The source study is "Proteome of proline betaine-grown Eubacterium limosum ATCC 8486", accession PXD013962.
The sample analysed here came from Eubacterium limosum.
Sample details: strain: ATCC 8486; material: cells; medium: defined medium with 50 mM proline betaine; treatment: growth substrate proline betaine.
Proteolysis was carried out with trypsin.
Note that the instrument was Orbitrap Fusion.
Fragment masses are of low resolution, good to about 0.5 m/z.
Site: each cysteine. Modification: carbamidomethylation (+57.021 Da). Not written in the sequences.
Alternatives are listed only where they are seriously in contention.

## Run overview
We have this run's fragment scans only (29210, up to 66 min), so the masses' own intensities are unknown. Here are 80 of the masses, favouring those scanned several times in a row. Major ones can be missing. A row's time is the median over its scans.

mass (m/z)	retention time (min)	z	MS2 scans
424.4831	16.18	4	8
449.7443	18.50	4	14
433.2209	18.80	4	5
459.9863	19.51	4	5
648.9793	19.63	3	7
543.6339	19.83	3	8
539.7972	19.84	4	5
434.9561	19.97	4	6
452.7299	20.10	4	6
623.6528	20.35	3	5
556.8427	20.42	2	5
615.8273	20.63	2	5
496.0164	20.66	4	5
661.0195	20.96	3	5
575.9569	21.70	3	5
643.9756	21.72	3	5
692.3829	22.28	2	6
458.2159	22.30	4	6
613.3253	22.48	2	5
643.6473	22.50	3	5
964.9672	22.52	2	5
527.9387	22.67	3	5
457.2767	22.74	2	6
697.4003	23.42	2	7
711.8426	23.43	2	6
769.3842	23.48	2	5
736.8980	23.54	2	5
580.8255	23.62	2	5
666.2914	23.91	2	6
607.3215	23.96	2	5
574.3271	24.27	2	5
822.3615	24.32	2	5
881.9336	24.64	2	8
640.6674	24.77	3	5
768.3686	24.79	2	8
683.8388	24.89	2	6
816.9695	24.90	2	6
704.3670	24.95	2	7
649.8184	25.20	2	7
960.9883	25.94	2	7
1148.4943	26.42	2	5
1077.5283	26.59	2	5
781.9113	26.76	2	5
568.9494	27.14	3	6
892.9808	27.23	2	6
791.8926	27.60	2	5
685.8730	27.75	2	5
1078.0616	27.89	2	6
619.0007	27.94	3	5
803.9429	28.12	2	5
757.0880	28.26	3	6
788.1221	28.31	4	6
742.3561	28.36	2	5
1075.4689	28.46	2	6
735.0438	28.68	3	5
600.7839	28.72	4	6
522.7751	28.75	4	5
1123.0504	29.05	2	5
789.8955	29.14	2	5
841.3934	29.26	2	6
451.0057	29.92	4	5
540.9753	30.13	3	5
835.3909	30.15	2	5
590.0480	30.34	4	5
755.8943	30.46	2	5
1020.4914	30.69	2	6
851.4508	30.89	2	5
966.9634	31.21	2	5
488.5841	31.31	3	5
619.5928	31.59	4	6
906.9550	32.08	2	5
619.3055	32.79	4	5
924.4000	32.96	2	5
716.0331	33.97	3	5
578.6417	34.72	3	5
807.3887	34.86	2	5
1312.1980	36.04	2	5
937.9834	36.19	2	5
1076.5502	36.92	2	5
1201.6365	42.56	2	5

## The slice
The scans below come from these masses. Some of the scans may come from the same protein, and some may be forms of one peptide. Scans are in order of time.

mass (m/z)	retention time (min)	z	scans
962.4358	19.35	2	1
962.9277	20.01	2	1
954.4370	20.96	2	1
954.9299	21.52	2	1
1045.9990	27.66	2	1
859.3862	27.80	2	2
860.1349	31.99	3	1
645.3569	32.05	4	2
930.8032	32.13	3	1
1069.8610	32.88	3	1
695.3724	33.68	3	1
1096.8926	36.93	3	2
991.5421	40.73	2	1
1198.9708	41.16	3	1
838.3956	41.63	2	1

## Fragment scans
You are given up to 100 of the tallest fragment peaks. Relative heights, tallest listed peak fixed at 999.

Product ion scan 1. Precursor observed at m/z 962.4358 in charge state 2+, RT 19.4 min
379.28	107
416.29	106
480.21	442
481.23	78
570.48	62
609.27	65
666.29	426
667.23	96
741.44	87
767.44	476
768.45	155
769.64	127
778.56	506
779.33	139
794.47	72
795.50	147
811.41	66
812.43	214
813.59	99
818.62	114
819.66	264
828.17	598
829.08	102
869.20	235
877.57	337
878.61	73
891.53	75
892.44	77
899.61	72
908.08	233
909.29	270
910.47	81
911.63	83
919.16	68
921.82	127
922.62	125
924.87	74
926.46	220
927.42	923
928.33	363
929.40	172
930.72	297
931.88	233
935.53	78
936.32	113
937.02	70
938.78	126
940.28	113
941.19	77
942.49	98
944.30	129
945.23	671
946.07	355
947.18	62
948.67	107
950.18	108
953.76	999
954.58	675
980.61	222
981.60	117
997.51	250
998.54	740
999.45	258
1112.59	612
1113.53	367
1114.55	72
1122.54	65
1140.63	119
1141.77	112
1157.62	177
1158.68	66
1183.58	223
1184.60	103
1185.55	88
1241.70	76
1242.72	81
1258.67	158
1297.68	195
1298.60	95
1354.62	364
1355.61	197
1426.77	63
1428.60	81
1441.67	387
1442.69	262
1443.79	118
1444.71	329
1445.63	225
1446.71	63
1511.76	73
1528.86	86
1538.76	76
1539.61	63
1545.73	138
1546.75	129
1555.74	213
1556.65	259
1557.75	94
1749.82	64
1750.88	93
What it could be:
#1 AVVVNSGNANACTGETGM[Oxidation]R - 99%
Assignments:
379.28,y3
480.21,y4
481.23,y4 M+1
570.48,b6
666.29,y6
667.23,y6 M+1
741.44,b8
767.44,y7
768.45,y7 M+1
778.56,y15++
794.47,b9-H2O
795.50,b9-NH3
812.43,b9
813.59,b9 M+1
828.17,y16++
877.57,y17++
926.46,b10
927.42,y8
928.33,y8 M+1
953.76,parent-H2O++
980.61,b11-NH3
981.60,b11-NH3 M+1
997.51,b11
998.54,y9
999.45,y9 M+1
1112.59,y10
1113.53,y10 M+1
1140.63,b12-NH3
1157.62,b12
1158.68,b12 M+1
1183.58,y11
1184.60,y11 M+1
1241.70,b13-NH3
1258.67,b13
1297.68,y12 or b14-H2O
1354.62,y13
1355.61,y13 M+1
1426.77,b15-H2O
1441.67,y14
1442.69,y14 M+1
1444.71,b15
1445.63,b15 M+1
1528.86,b16-NH3
1538.76,y15-NH3
1539.61,y15-NH3 M+1
1545.73,b16
1546.75,b16 M+1
1555.74,y15
1749.82,b18

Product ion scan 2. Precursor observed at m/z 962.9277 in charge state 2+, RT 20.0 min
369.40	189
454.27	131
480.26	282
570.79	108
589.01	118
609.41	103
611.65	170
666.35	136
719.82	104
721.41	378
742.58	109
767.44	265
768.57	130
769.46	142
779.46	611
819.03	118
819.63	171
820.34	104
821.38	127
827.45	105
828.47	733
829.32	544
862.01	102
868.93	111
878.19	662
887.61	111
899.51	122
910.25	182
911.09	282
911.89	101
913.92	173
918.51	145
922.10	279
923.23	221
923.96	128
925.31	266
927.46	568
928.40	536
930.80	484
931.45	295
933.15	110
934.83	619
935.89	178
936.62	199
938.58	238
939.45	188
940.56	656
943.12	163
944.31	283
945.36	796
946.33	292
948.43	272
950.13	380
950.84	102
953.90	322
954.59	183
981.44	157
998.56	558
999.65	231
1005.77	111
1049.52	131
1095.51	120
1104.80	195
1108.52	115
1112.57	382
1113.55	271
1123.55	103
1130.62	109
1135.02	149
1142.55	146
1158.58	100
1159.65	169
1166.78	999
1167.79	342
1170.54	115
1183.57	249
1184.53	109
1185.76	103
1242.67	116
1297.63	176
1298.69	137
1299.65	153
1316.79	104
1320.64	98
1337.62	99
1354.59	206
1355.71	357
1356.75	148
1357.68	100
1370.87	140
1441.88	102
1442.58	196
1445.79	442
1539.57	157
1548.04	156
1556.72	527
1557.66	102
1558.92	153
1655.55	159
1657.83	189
What it could be:
#1 AVVVN[Deamidated]SGNANACTGETGM[Oxidation]R - 45%
#2 AVVVNSGN[Deamidated]ANACTGETGM[Oxidation]R - 45%
Positional isomers that this scan does not fully resolve.
Assignments for the leading candidate:
369.40,b4
480.26,y4
609.41,y5
666.35,y6
721.41,y14++
742.58,b8
767.44,y7
768.57,y7 M+1
828.47,y16++
878.19,y17++
927.46,y8
953.90,parent-H2O++
998.56,y9 or b11
1095.51,y10-NH3
1112.57,y10
1113.55,y10 M+1
1158.58,b12
1183.57,y11
1184.53,y11 M+1
1242.67,b13-NH3
1297.63,y12
1299.65,b14-NH3
1316.79,b14
1337.62,y13-NH3
1354.59,y13
1445.79,b15
1556.72,y15
1557.66,y15 M+1

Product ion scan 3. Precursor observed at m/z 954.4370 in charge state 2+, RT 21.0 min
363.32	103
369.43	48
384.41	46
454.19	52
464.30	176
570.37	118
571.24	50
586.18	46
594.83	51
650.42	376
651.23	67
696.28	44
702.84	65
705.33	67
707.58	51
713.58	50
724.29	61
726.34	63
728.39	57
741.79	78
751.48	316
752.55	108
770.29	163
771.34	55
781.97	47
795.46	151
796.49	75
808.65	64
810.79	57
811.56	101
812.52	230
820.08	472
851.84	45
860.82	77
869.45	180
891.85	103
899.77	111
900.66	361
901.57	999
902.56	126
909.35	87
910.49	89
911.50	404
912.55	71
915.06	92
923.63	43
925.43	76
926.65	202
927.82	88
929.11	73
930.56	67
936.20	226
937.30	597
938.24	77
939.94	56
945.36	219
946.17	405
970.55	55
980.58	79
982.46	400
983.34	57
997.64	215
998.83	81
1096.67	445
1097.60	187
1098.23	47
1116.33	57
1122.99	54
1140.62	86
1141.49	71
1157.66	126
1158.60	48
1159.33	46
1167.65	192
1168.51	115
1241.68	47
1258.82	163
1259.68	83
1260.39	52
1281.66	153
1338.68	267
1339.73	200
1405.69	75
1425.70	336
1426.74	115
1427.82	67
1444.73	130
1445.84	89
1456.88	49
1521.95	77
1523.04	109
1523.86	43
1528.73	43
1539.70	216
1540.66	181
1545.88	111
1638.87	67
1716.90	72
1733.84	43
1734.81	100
Relative to scan 1, this peptide measures about 16.00 Da lighter. The peaks in common include scan 1's b6, b9, b10, b11, b12, b13, b15 and b16. Moved by the same mass: scan 1's b18 to 1733.84, y3 to 363.32, y4 to 464.30, y6 to 650.42, y7 to 751.48.
What it could be:
#1 AVVVNSGNANACTGETGMR - 99%
Assignments:
363.32,y3
369.43,b4
464.30,y4
570.37,b6
571.24,b6 M+1
650.42,y6
651.23,y6 M+1
751.48,y7
752.55,y7 M+1
795.46,b9-NH3
796.49,b9-NH3 M+1
812.52,b9
820.08,y16++
869.45,y17++
911.50,y8
912.55,y8 M+1
926.65,b10
927.82,b10 M+1
945.36,parent-H2O++
980.58,b11-NH3
982.46,y9
983.34,y9 M+1
997.64,b11
998.83,b11 M+1
1096.67,y10
1097.60,y10 M+1
1140.62,b12-NH3
1141.49,b12-NH3 M+1
1157.66,b12
1158.60,b12 M+1
1167.65,y11
1168.51,y11 M+1
1241.68,b13-NH3
1258.82,b13
1259.68,b13 M+1
1281.66,y12
1338.68,y13
1339.73,y13 M+1
1425.70,y14
1444.73,b15
1445.84,b15 M+1
1528.73,b16-NH3
1539.70,y15
1540.66,y15 M+1
1545.88,b16
1638.87,y16
1716.90,b18-NH3
1733.84,b18

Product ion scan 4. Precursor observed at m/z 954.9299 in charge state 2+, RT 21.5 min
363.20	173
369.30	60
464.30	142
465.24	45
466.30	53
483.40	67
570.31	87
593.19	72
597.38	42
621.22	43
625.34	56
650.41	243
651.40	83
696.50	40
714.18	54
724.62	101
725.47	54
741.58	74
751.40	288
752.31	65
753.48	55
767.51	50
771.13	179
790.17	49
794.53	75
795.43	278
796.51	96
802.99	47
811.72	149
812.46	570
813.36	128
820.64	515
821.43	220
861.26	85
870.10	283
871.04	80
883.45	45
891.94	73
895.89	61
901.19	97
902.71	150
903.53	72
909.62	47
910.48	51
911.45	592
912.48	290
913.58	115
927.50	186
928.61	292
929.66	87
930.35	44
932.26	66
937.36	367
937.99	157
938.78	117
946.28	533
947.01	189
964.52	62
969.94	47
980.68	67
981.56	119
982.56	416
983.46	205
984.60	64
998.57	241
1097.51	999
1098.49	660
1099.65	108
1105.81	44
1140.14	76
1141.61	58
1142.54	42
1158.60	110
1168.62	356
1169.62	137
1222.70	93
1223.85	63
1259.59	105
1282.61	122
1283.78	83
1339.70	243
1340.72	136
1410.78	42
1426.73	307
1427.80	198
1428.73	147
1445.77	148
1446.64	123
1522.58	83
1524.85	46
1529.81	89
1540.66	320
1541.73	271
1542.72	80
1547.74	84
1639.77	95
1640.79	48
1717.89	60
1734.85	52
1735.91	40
Relative to scan 3, the neutral mass is about 0.99 Da heavier. Shared peaks include scan 3's b6, b9, y3, y4, y6, y7, y8 and y9.
What it could be:
#1 AVVVNSGNAN[Deamidated]ACTGETGMR - 99%
Assignments:
363.20,y3
369.30,b4
464.30,y4
465.24,y4 M+1
466.30,b5-NH3
483.40,b5
570.31,b6
650.41,y6
651.40,y6 M+1
741.58,b8
751.40,y7
752.31,y7 M+1
771.13,y15++
794.53,b9-H2O
795.43,b9-NH3
796.51,b9-NH3 M+1
812.46,b9
813.36,b9 M+1
820.64,y16++
870.10,y17++
909.62,b10-H2O
910.48,b10-NH3
911.45,y8
912.48,y8 M+1
927.50,b10
946.28,parent-H2O++
964.52,y9-H2O
980.68,b11-H2O
981.56,b11-NH3
982.56,y9
983.46,y9 M+1
998.57,b11
1097.51,y10
1098.49,y10 M+1
1141.61,b12-NH3
1142.54,b12-NH3 M+1
1158.60,b12
1168.62,y11
1169.62,y11 M+1
1259.59,b13
1282.61,y12
1283.78,y12 M+1
1339.70,y13
1340.72,y13 M+1
1426.73,y14
1427.80,y14 M+1
1445.77,b15
1446.64,b15 M+1
1529.81,b16-NH3
1540.66,y15
1541.73,y15 M+1
1639.77,y16
1640.79,y16 M+1
1717.89,b18-NH3
1734.85,b18
1735.91,b18 M+1

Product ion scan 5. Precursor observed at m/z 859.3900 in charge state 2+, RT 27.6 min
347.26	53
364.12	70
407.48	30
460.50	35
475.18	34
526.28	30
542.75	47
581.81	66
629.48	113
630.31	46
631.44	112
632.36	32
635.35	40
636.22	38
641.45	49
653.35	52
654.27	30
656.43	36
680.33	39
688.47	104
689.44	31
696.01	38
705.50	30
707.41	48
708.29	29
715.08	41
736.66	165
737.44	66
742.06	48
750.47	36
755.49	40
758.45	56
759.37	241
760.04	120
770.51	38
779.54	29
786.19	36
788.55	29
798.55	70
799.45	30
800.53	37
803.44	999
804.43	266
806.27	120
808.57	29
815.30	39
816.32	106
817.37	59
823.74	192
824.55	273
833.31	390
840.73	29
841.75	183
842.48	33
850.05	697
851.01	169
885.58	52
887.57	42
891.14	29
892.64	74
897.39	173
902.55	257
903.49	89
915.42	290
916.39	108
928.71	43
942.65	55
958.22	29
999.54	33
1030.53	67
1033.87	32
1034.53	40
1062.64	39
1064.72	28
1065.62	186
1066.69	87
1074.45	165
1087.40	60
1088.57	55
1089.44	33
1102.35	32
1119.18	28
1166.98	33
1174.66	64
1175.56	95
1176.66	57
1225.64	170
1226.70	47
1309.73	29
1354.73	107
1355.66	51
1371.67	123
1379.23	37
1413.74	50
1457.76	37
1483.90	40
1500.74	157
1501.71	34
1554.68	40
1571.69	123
What it could be:
#1 SLYECYVN[Deamidated]GGNLEAK - 99%
Assignments:
347.26,y3
460.50,y4
631.44,y6
632.36,y6 M+1
635.35,b5-H2O
653.35,b5
688.47,y7
689.44,y7 M+1
759.37,y13++
803.44,y8
804.43,y8 M+1
816.32,b6
817.37,b6 M+1
850.05,parent-H2O++
885.58,y9-NH3
897.39,b7-H2O
902.55,y9
903.49,y9 M+1
915.42,b7
916.39,b7 M+1
1030.53,b8
1065.62,y10
1066.69,y10 M+1
1225.64,y11
1226.70,y11 M+1
1354.73,y12
1355.66,y12 M+1
1371.67,b12
1500.74,b13
1501.71,b13 M+1
1554.68,b14-NH3
1571.69,b14

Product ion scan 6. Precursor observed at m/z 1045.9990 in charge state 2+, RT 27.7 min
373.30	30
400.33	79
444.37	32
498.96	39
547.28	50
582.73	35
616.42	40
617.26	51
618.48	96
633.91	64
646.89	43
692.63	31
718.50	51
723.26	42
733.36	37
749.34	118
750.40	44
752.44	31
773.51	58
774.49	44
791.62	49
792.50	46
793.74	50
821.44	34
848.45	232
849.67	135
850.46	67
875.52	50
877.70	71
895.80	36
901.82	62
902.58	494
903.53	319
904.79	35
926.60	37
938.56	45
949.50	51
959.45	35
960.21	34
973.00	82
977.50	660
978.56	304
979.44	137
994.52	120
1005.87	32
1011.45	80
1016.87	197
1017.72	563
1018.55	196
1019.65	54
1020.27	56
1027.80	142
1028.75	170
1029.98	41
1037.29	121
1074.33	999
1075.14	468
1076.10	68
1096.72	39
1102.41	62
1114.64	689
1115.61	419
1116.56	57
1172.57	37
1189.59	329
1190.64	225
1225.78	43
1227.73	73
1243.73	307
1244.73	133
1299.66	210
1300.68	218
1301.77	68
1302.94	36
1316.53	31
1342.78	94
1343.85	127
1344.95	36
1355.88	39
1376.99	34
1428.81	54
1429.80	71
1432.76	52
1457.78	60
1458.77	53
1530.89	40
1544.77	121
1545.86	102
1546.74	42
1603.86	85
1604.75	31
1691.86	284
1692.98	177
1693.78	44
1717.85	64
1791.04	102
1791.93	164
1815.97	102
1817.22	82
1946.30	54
What it could be:
#1 YHVFSDVEPDPSTEIVEK - 99%
Assignments:
400.33,b3
547.28,b4
616.42,b5-H2O
718.50,y6
749.34,b6
750.40,b6 M+1
848.45,b7
902.58,y8
903.53,y8 M+1
949.50,a8
959.45,b8-H2O
973.00,b17++
977.50,b8
978.56,b8 M+1
1017.72,y9
1018.55,y9 M+1
1037.29,parent-H2O++
1114.64,y10
1115.61,y10 M+1
1189.59,b10
1190.64,b10 M+1
1243.73,y11
1244.73,y11 M+1
1342.78,y12
1457.78,y13
1458.77,y13 M+1
1544.77,y14
1545.86,y14 M+1
1603.86,b14
1604.75,b14 M+1
1691.86,y15
1692.98,y15 M+1
1791.04,y16
1815.97,b16

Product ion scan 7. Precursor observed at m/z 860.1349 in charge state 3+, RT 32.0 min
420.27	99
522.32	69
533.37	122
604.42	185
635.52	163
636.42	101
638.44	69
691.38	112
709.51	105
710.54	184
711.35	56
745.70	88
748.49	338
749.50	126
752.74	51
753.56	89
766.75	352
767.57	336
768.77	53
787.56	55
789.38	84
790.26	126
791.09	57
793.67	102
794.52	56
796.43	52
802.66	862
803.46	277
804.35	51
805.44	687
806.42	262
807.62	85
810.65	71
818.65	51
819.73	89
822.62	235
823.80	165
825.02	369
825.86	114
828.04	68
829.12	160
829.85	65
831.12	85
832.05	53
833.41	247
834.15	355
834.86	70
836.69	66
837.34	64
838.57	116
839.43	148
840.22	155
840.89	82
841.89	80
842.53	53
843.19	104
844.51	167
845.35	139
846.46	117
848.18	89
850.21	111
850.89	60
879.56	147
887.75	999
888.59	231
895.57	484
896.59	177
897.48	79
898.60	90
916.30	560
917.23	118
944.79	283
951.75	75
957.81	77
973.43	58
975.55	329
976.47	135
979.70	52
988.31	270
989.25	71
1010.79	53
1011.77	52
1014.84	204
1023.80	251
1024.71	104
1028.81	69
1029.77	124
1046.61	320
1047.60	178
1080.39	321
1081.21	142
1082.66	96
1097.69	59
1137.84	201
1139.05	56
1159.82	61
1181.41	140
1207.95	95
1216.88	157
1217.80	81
What it could be:
#1 GLTHILMEKPDALIALGGGSAIDSAK - 99%
Assignments:
420.27,y4
522.32,b5
533.37,y5
604.42,y6
635.52,b6
691.38,y7
710.54,b13++
748.49,y8
749.50,y8 M+1
787.56,y9-H2O
793.67,b15-H2O++
802.66,b15++
805.44,y9
806.42,y9 M+1
842.53,y18++
844.51,y10-H2O
850.21,b16-H2O++
887.75,b17++
895.57,b8
896.59,b8 M+1
916.30,b18++
944.79,b19++
975.55,y11
976.47,y11 M+1
988.31,b20++
1023.80,b21++ or b9
1046.61,y12
1047.60,y12 M+1
1080.39,b22++
1137.84,b23++
1159.82,y13
1181.41,b24++
1216.88,b25++

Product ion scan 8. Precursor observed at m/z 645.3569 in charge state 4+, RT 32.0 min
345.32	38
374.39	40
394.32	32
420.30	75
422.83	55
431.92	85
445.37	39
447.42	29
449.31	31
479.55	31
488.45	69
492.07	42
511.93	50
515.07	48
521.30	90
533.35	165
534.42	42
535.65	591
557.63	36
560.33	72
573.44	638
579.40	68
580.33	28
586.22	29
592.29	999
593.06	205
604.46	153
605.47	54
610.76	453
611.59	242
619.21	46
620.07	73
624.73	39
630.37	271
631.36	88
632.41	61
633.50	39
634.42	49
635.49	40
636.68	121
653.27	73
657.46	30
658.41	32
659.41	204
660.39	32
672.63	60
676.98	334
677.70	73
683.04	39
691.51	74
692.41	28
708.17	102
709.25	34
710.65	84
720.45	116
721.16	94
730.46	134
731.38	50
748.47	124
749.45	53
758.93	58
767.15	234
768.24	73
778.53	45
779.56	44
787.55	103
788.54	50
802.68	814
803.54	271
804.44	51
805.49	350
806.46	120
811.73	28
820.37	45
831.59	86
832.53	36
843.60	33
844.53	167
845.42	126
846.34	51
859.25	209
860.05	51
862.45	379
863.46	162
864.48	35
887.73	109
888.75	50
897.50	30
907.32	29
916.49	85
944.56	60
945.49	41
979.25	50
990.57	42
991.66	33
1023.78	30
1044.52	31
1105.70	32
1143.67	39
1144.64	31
Same neutral mass as scan 7, at another charge and at about the same time. Recurring here: scan 7's b18++, b19++, y4, y5, y6, y7, y8 and y9.
What it could be:
#1 GLTHILMEKPDALIALGGGSAIDSAK - 90%
Assignments:
420.30,y4
431.92,y10++
533.35,y5
534.42,y5 M+1
535.65,b15+++
573.44,b16+++
592.29,b17+++
604.46,y6
605.47,y6 M+1
630.37,b19+++
659.41,b20+++
691.51,y7
692.41,y7 M+1
710.65,b13++
748.47,y8
749.45,y8 M+1
767.15,b14++
778.53,y17++
802.68,b15++
805.49,y9
806.46,y9 M+1
844.53,y10-H2O
859.25,b16++
862.45,y10
863.46,y10 M+1
887.73,b17++
916.49,b18++
944.56,b19++

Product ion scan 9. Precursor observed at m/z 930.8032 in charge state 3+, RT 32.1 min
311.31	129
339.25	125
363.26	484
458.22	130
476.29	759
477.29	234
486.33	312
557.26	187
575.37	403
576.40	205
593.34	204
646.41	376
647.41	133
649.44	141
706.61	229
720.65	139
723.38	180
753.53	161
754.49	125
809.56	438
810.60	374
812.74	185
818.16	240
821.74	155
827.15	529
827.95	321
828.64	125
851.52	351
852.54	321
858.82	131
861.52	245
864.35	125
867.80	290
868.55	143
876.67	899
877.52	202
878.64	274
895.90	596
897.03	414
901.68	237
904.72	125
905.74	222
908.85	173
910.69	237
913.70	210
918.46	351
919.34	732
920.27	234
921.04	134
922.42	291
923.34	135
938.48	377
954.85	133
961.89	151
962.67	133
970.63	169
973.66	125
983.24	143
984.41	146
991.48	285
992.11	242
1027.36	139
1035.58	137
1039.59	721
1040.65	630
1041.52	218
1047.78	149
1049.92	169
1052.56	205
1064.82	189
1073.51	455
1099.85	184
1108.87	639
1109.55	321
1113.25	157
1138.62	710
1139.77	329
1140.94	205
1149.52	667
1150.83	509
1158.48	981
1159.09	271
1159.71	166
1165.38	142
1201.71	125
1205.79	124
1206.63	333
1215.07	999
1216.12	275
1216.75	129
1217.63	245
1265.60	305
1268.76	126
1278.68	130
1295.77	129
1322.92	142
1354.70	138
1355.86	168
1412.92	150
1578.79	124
What it could be:
#1 KPYFIAMPTTAGTGSEVTEYAVITDK - 99%
Assignments:
363.26,y3
476.29,y4
477.29,y4 M+1
575.37,y5
576.40,y5 M+1
646.41,y6
647.41,y6 M+1
649.44,b5
706.61,y13++
753.53,b15-H2O++
809.56,y7
827.15,b16++
851.52,b7
876.67,b17++
938.48,y8
970.63,y19++
991.48,b19++
1039.59,y9
1073.51,b20++
1108.87,b21++
1138.62,y10
1139.77,y10 M+1
1158.48,b22++
1201.71,y23++
1205.79,b23-H2O++
1215.07,b23++
1265.60,b24++
1278.68,b12
1322.92,b25++ or y25-H2O++
1354.70,y12

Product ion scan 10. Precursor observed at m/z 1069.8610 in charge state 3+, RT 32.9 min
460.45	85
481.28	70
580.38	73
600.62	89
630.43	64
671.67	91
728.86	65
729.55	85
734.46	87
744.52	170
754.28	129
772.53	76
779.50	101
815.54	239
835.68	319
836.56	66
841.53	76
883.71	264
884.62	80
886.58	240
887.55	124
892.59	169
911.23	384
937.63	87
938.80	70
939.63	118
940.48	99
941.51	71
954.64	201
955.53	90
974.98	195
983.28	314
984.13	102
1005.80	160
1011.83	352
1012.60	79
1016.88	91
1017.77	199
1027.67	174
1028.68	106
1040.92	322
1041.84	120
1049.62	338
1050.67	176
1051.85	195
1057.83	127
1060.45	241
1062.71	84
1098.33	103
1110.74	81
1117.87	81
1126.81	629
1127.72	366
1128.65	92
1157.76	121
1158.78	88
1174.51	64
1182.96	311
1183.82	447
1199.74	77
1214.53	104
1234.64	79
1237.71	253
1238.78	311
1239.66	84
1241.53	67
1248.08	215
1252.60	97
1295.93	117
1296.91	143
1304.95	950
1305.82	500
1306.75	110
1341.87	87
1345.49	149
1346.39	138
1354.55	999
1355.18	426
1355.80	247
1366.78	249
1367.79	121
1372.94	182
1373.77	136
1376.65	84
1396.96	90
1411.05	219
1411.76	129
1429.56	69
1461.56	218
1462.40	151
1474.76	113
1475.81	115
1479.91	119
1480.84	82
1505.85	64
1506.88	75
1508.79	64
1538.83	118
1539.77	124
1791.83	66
What it could be:
#1 GVQTLVN[Deamidated]ELGDDAQHGDDAAHGIITTDLTTK picked at isotope +1 - 40%
#2 GVQTLVNELGDDAQ[Deamidated]HGDDAAHGIITTDLTTK picked at isotope +1 - 30%
#3 GVQTLVNELGDDAQHGDDAAHGIITTDLTTK picked at isotope +2 - 15%
The extra dalton could be deamidation or an isotope peak.
Assignments for the leading candidate:
481.28,b5-H2O
580.38,b6-H2O
600.62,y11++
671.67,y13++
772.53,b23+++
779.50,y7
883.71,y17++
892.59,y8
983.28,y19++
1005.80,y9
1017.77,y29+++
1040.92,y20++
1062.71,y10
1098.33,y21++
1126.81,y22++
1182.96,y23++
1199.74,y11
1214.53,b24++ or a12
1238.78,y24-H2O++
1248.08,y24++
1252.60,y12-H2O
1304.95,y25++
1341.87,y13
1354.55,y26++
1411.05,y27++
1429.56,b28++
1461.56,y28++

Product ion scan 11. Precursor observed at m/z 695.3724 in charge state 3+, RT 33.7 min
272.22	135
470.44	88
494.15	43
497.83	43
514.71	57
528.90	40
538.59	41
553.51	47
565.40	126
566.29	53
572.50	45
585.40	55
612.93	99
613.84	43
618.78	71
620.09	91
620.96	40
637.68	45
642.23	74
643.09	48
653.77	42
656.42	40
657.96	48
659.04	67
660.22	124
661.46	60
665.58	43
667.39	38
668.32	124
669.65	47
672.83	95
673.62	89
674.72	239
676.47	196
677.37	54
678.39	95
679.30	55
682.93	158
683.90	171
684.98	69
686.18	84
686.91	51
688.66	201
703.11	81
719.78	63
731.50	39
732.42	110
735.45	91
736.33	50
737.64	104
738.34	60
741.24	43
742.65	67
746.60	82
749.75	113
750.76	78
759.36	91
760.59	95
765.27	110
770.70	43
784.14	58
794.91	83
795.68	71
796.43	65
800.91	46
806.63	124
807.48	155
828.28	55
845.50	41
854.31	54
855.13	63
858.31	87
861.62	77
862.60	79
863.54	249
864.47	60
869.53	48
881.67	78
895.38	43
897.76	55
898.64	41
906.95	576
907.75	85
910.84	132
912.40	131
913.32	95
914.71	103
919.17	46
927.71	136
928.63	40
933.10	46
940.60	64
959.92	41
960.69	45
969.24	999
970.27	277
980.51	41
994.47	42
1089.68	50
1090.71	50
What it could be:
#1 GKIEPADAVIDEIM[Oxidation]DPILK picked at isotope +1 - 90%
Assignments:
470.44,y4
585.40,y5
620.09,b12++
676.47,b13++
732.42,y6
749.75,b14++
807.48,b15++
845.50,y7
912.40,b17++
969.24,b18++
994.47,b10
1089.68,y9

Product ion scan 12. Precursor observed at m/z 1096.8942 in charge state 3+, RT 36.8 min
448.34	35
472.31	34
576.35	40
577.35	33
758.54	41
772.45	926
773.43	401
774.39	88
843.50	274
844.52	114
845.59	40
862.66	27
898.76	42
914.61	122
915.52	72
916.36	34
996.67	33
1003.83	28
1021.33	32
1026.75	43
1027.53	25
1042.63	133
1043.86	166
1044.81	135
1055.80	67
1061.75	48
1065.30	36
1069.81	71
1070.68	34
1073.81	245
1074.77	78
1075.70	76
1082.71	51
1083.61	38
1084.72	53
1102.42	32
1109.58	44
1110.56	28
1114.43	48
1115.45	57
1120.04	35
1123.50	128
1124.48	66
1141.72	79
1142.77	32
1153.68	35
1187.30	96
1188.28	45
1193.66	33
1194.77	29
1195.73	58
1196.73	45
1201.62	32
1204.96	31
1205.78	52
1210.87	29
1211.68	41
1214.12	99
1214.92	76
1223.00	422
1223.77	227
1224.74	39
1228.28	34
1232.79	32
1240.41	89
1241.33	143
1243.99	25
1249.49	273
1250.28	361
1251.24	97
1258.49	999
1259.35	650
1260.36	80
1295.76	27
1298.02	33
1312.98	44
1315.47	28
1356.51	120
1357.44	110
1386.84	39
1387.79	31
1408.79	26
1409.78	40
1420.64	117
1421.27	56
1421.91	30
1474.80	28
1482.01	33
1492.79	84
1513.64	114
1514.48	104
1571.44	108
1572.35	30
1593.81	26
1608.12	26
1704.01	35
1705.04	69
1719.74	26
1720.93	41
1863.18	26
What it could be:
#1 DMALLVANKPAATAIMTTSN[Deamidated]MVQAAPVQWDK picked at isotope +1 - 80%
#2 DMALLVANKPAATAIMTTSNMVQAAPVQWDK picked at isotope +2 - 5%
The extra dalton could be deamidation or an isotope peak.
Assignments for the leading candidate:
448.34,y3
576.35,y4
772.45,y6
773.43,y6 M+1
843.50,y7
844.52,y7 M+1
914.61,y8
915.52,y8 M+1
996.67,y18++
1042.63,y9
1073.81,y20-H2O++ or b21++
1082.71,y20++
1123.50,b22++ or y10-H2O
1141.72,y10
1142.77,y10 M+1
1195.73,b12
1196.73,b12 M+1
1214.12,b24-H2O++
1223.00,b24++
1258.49,b25++
1356.51,b27++
1420.64,b28++ or y27-H2O++
1474.80,y13
1513.64,b29++
1571.44,b30++

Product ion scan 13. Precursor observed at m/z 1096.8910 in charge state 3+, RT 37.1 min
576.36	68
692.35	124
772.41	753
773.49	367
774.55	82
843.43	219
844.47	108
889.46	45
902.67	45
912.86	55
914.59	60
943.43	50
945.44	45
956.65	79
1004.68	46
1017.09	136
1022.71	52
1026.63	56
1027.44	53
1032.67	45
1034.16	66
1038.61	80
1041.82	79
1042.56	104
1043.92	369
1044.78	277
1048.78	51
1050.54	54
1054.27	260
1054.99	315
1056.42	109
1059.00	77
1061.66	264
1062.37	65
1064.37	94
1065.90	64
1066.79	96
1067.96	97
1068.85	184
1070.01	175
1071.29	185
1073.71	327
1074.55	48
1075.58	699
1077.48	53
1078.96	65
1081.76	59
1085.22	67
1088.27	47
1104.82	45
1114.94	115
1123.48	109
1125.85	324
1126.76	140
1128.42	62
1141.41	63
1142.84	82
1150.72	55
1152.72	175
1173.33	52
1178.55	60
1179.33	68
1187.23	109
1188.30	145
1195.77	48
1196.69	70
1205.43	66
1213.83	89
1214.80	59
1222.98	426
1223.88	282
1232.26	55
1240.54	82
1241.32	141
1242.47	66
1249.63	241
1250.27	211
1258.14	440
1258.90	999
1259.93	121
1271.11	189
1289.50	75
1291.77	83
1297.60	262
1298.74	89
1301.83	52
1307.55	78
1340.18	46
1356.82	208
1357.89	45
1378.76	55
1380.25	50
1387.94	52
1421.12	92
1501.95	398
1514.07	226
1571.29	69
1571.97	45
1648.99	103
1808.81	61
What it could be:
#1 DMALLVAN[Deamidated]KPAATAIMTTSNMVQAAPVQWDK picked at isotope +1 - 45%
#2 DMALLVANKPAATAIMTTSN[Deamidated]MVQAAPVQWDK picked at isotope +1 - 20%
#3 DMALLVANKPAATAIMTTSNMVQ[Deamidated]AAPVQWDK picked at isotope +1 - 10%
Assignments for the leading candidate:
576.36,y4
772.41,y6
773.49,y6 M+1
843.43,y7
844.47,y7 M+1
914.59,y8
1042.56,y9
1123.48,b22++ or y10-H2O
1125.85,b11
1126.76,b11 M+1
1196.69,b12
1222.98,b24++
1249.63,b25-H2O++
1258.90,b25++
1297.60,b13
1298.74,b13 M+1
1356.82,b27++
1514.07,b29++
1571.29,b30++

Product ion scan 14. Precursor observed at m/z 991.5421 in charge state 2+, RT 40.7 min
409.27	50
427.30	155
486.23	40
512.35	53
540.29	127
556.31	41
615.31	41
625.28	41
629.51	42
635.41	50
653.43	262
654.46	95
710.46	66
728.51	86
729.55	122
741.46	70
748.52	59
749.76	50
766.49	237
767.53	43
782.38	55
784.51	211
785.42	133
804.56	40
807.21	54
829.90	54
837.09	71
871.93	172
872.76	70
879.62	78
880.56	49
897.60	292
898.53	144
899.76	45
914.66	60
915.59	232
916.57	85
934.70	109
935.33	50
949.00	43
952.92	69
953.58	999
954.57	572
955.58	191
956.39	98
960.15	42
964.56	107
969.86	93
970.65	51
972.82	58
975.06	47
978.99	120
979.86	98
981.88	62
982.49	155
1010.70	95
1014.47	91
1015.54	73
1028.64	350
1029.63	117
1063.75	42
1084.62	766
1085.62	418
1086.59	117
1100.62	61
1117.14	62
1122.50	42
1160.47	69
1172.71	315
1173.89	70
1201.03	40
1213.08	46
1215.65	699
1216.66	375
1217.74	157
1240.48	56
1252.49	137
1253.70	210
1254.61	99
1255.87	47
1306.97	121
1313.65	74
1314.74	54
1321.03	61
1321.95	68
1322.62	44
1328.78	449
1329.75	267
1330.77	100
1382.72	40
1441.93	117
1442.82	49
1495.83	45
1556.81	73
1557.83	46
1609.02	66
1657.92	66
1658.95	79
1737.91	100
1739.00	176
What it could be:
#1 IPLTDILMMPDAAILEPK picked at isotope +1 - 99%
Assignments:
486.23,y4
512.35,a5
540.29,b5
635.41,b6-H2O
653.43,b6
654.46,b6 M+1
741.46,y7
748.52,b7-H2O
766.49,b7
767.53,b7 M+1
879.62,b8-H2O
897.60,b8
898.53,b8 M+1
934.70,y17++
953.58,y9
954.57,y9 M+1
1028.64,b9
1029.63,b9 M+1
1084.62,y10
1085.62,y10 M+1
1215.65,y11
1216.66,y11 M+1
1328.78,y12
1329.75,y12 M+1
1382.72,b13
1441.93,y13
1442.82,y13 M+1
1495.83,b14
1556.81,y14
1557.83,y14 M+1
1609.02,b15
1657.92,y15
1658.95,y15 M+1
1737.91,b16

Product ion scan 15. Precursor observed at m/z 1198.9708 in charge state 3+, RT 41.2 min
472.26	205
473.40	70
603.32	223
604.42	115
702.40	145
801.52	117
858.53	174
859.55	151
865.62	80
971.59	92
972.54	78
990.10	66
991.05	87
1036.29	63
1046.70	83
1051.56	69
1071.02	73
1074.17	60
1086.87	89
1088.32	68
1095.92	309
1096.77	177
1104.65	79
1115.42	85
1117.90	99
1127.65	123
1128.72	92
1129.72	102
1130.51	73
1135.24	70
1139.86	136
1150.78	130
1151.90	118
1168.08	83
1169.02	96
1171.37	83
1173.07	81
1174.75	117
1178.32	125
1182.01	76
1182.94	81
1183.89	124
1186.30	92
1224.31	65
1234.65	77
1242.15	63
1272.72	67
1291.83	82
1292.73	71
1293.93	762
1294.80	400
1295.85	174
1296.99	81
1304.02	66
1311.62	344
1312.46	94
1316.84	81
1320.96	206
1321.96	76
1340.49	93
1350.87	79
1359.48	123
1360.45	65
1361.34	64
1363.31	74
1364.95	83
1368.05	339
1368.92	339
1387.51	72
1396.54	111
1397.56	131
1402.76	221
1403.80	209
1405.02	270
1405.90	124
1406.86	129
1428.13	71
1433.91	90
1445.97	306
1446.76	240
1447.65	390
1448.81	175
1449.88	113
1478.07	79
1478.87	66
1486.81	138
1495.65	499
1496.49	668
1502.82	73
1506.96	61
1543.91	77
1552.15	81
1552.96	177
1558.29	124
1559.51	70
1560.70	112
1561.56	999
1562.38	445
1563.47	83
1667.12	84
What it could be:
#1 HVEQTAGAAAELLGVSTQ[Deamidated]DVLVSSTGVIGVVMPIDK picked at isotope +2 - 70%
#2 HVEQ[Deamidated]TAGAAAELLGVSTQDVLVSSTGVIGVVMPIDK picked at isotope +2 - 15%
#3 HVEQTAGAAAELLGVSTQDVLVSSTGVIGVVMPIDK picked at isotope +3 - 5%
The extra dalton could be deamidation or an isotope peak.
Assignments for the leading candidate:
472.26,y4
473.40,y4 M+1
603.32,y5
604.42,y5 M+1
702.40,y6
801.52,y7
858.53,y8
971.59,y9
990.10,b20++
1046.70,b21++
1095.92,b22++
1127.65,y11
1128.72,y11 M+1
1139.86,b23++
1311.62,b27++
1364.95,y27++
1368.05,b28++
1402.76,y14
1403.80,y14 M+1
1445.97,b30++
1447.65,b15
1448.81,b15 M+1
1486.81,b31-H2O++
1495.65,b31++
1561.56,b32++

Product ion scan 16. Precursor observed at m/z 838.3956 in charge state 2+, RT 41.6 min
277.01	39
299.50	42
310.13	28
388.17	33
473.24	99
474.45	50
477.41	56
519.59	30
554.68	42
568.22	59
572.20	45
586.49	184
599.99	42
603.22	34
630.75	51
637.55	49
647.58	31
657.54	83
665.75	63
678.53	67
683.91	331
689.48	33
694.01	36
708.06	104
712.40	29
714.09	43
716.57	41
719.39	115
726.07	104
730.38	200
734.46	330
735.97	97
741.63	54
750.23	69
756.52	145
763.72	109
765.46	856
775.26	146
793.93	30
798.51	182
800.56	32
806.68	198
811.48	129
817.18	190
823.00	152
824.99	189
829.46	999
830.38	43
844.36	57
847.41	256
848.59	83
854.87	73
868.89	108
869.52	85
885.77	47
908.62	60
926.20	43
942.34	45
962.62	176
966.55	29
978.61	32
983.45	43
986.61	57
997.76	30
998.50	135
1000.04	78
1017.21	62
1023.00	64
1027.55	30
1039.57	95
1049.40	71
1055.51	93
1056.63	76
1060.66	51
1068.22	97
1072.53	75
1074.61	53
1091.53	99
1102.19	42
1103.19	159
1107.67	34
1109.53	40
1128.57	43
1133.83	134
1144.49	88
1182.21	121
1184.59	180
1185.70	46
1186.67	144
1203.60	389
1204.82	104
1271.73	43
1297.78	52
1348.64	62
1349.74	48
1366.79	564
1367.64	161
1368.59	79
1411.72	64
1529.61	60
What it could be:
#1 EQFSELLDQIYYGA - 99%
Assignments:
310.13,y3
388.17,b3-NH3
473.24,y4
586.49,y5
603.22,b5-H2O
716.57,b6-H2O
734.46,b6
811.48,y7-H2O
847.41,b7
848.59,b7 M+1
962.62,b8
1055.51,y9
1056.63,y9 M+1
1072.53,b9-H2O
1184.59,y10
1186.67,b10-NH3
1203.60,b10
1271.73,y11
1348.64,b11-H2O
1366.79,b11
1367.64,b11 M+1

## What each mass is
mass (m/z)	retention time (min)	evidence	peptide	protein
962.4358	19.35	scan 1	AVVVNSGNANACTGETGM[Oxidation]R	argJ
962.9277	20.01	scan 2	AVVVN[Deamidated]SGNANACTGETGM[Oxidation]R (site uncertain)	argJ
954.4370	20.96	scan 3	AVVVNSGNANACTGETGMR	argJ
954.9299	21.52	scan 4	AVVVNSGNAN[Deamidated]ACTGETGMR	argJ
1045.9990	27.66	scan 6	YHVFSDVEPDPSTEIVEK	Butanol dehydrogenase (A0AAC9QRL0)
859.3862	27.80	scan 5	SLYECYVN[Deamidated]GGNLEAK	Butanol dehydrogenase (A0AAC9QRL0)
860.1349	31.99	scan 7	GLTHILMEKPDALIALGGGSAIDSAK	Butanol dehydrogenase (A0AAC9QRL0)
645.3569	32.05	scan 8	GLTHILMEKPDALIALGGGSAIDSAK	Butanol dehydrogenase (A0AAC9QRL0)
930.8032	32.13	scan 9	KPYFIAMPTTAGTGSEVTEYAVITDK	Butanol dehydrogenase (A0AAC9QRL0)
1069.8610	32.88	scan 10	GVQTLVN[Deamidated]ELGDDAQHGDDAAHGIITTDLTTK picked at isotope +1 (uncertain)	argJ
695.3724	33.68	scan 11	GKIEPADAVIDEIM[Oxidation]DPILK picked at isotope +1	PTS-dependent dihydroxyacetone kinase, dihydroxyacetone-binding subunit DhaK (A0A6N3ECA4)
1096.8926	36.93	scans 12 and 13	DMALLVANKPAATAIMTTSN[Deamidated]MVQAAPVQWDK picked at isotope +1 (uncertain)	argJ
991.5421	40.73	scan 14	IPLTDILMMPDAAILEPK picked at isotope +1	Butanol dehydrogenase (A0AAC9QRL0)
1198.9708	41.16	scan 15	HVEQTAGAAAELLGVSTQ[Deamidated]DVLVSSTGVIGVVMPIDK picked at isotope +2 (uncertain)	argJ
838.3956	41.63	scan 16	EQFSELLDQIYYGA	Butanol dehydrogenase (A0AAC9QRL0)

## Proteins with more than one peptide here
- Scans 1, 2, 3, 4, 10, 12 and 15: 4 peptides of Arginine biosynthesis bifunctional protein ArgJ (argJ, A0AAC9W4S9). These scans cover residues 30-60, 71-125 and 129-159 of its 410 residues. Scan 13 may belong here too.
- Scans 5, 6, 7, 8, 9, 14 and 16: 6 peptides of Butanol dehydrogenase (B2M23_02350, A0AAC9QRL0). These scans cover residues 62-105, 126-151, 157-174, 222-236 and 372-385 of its 385 residues.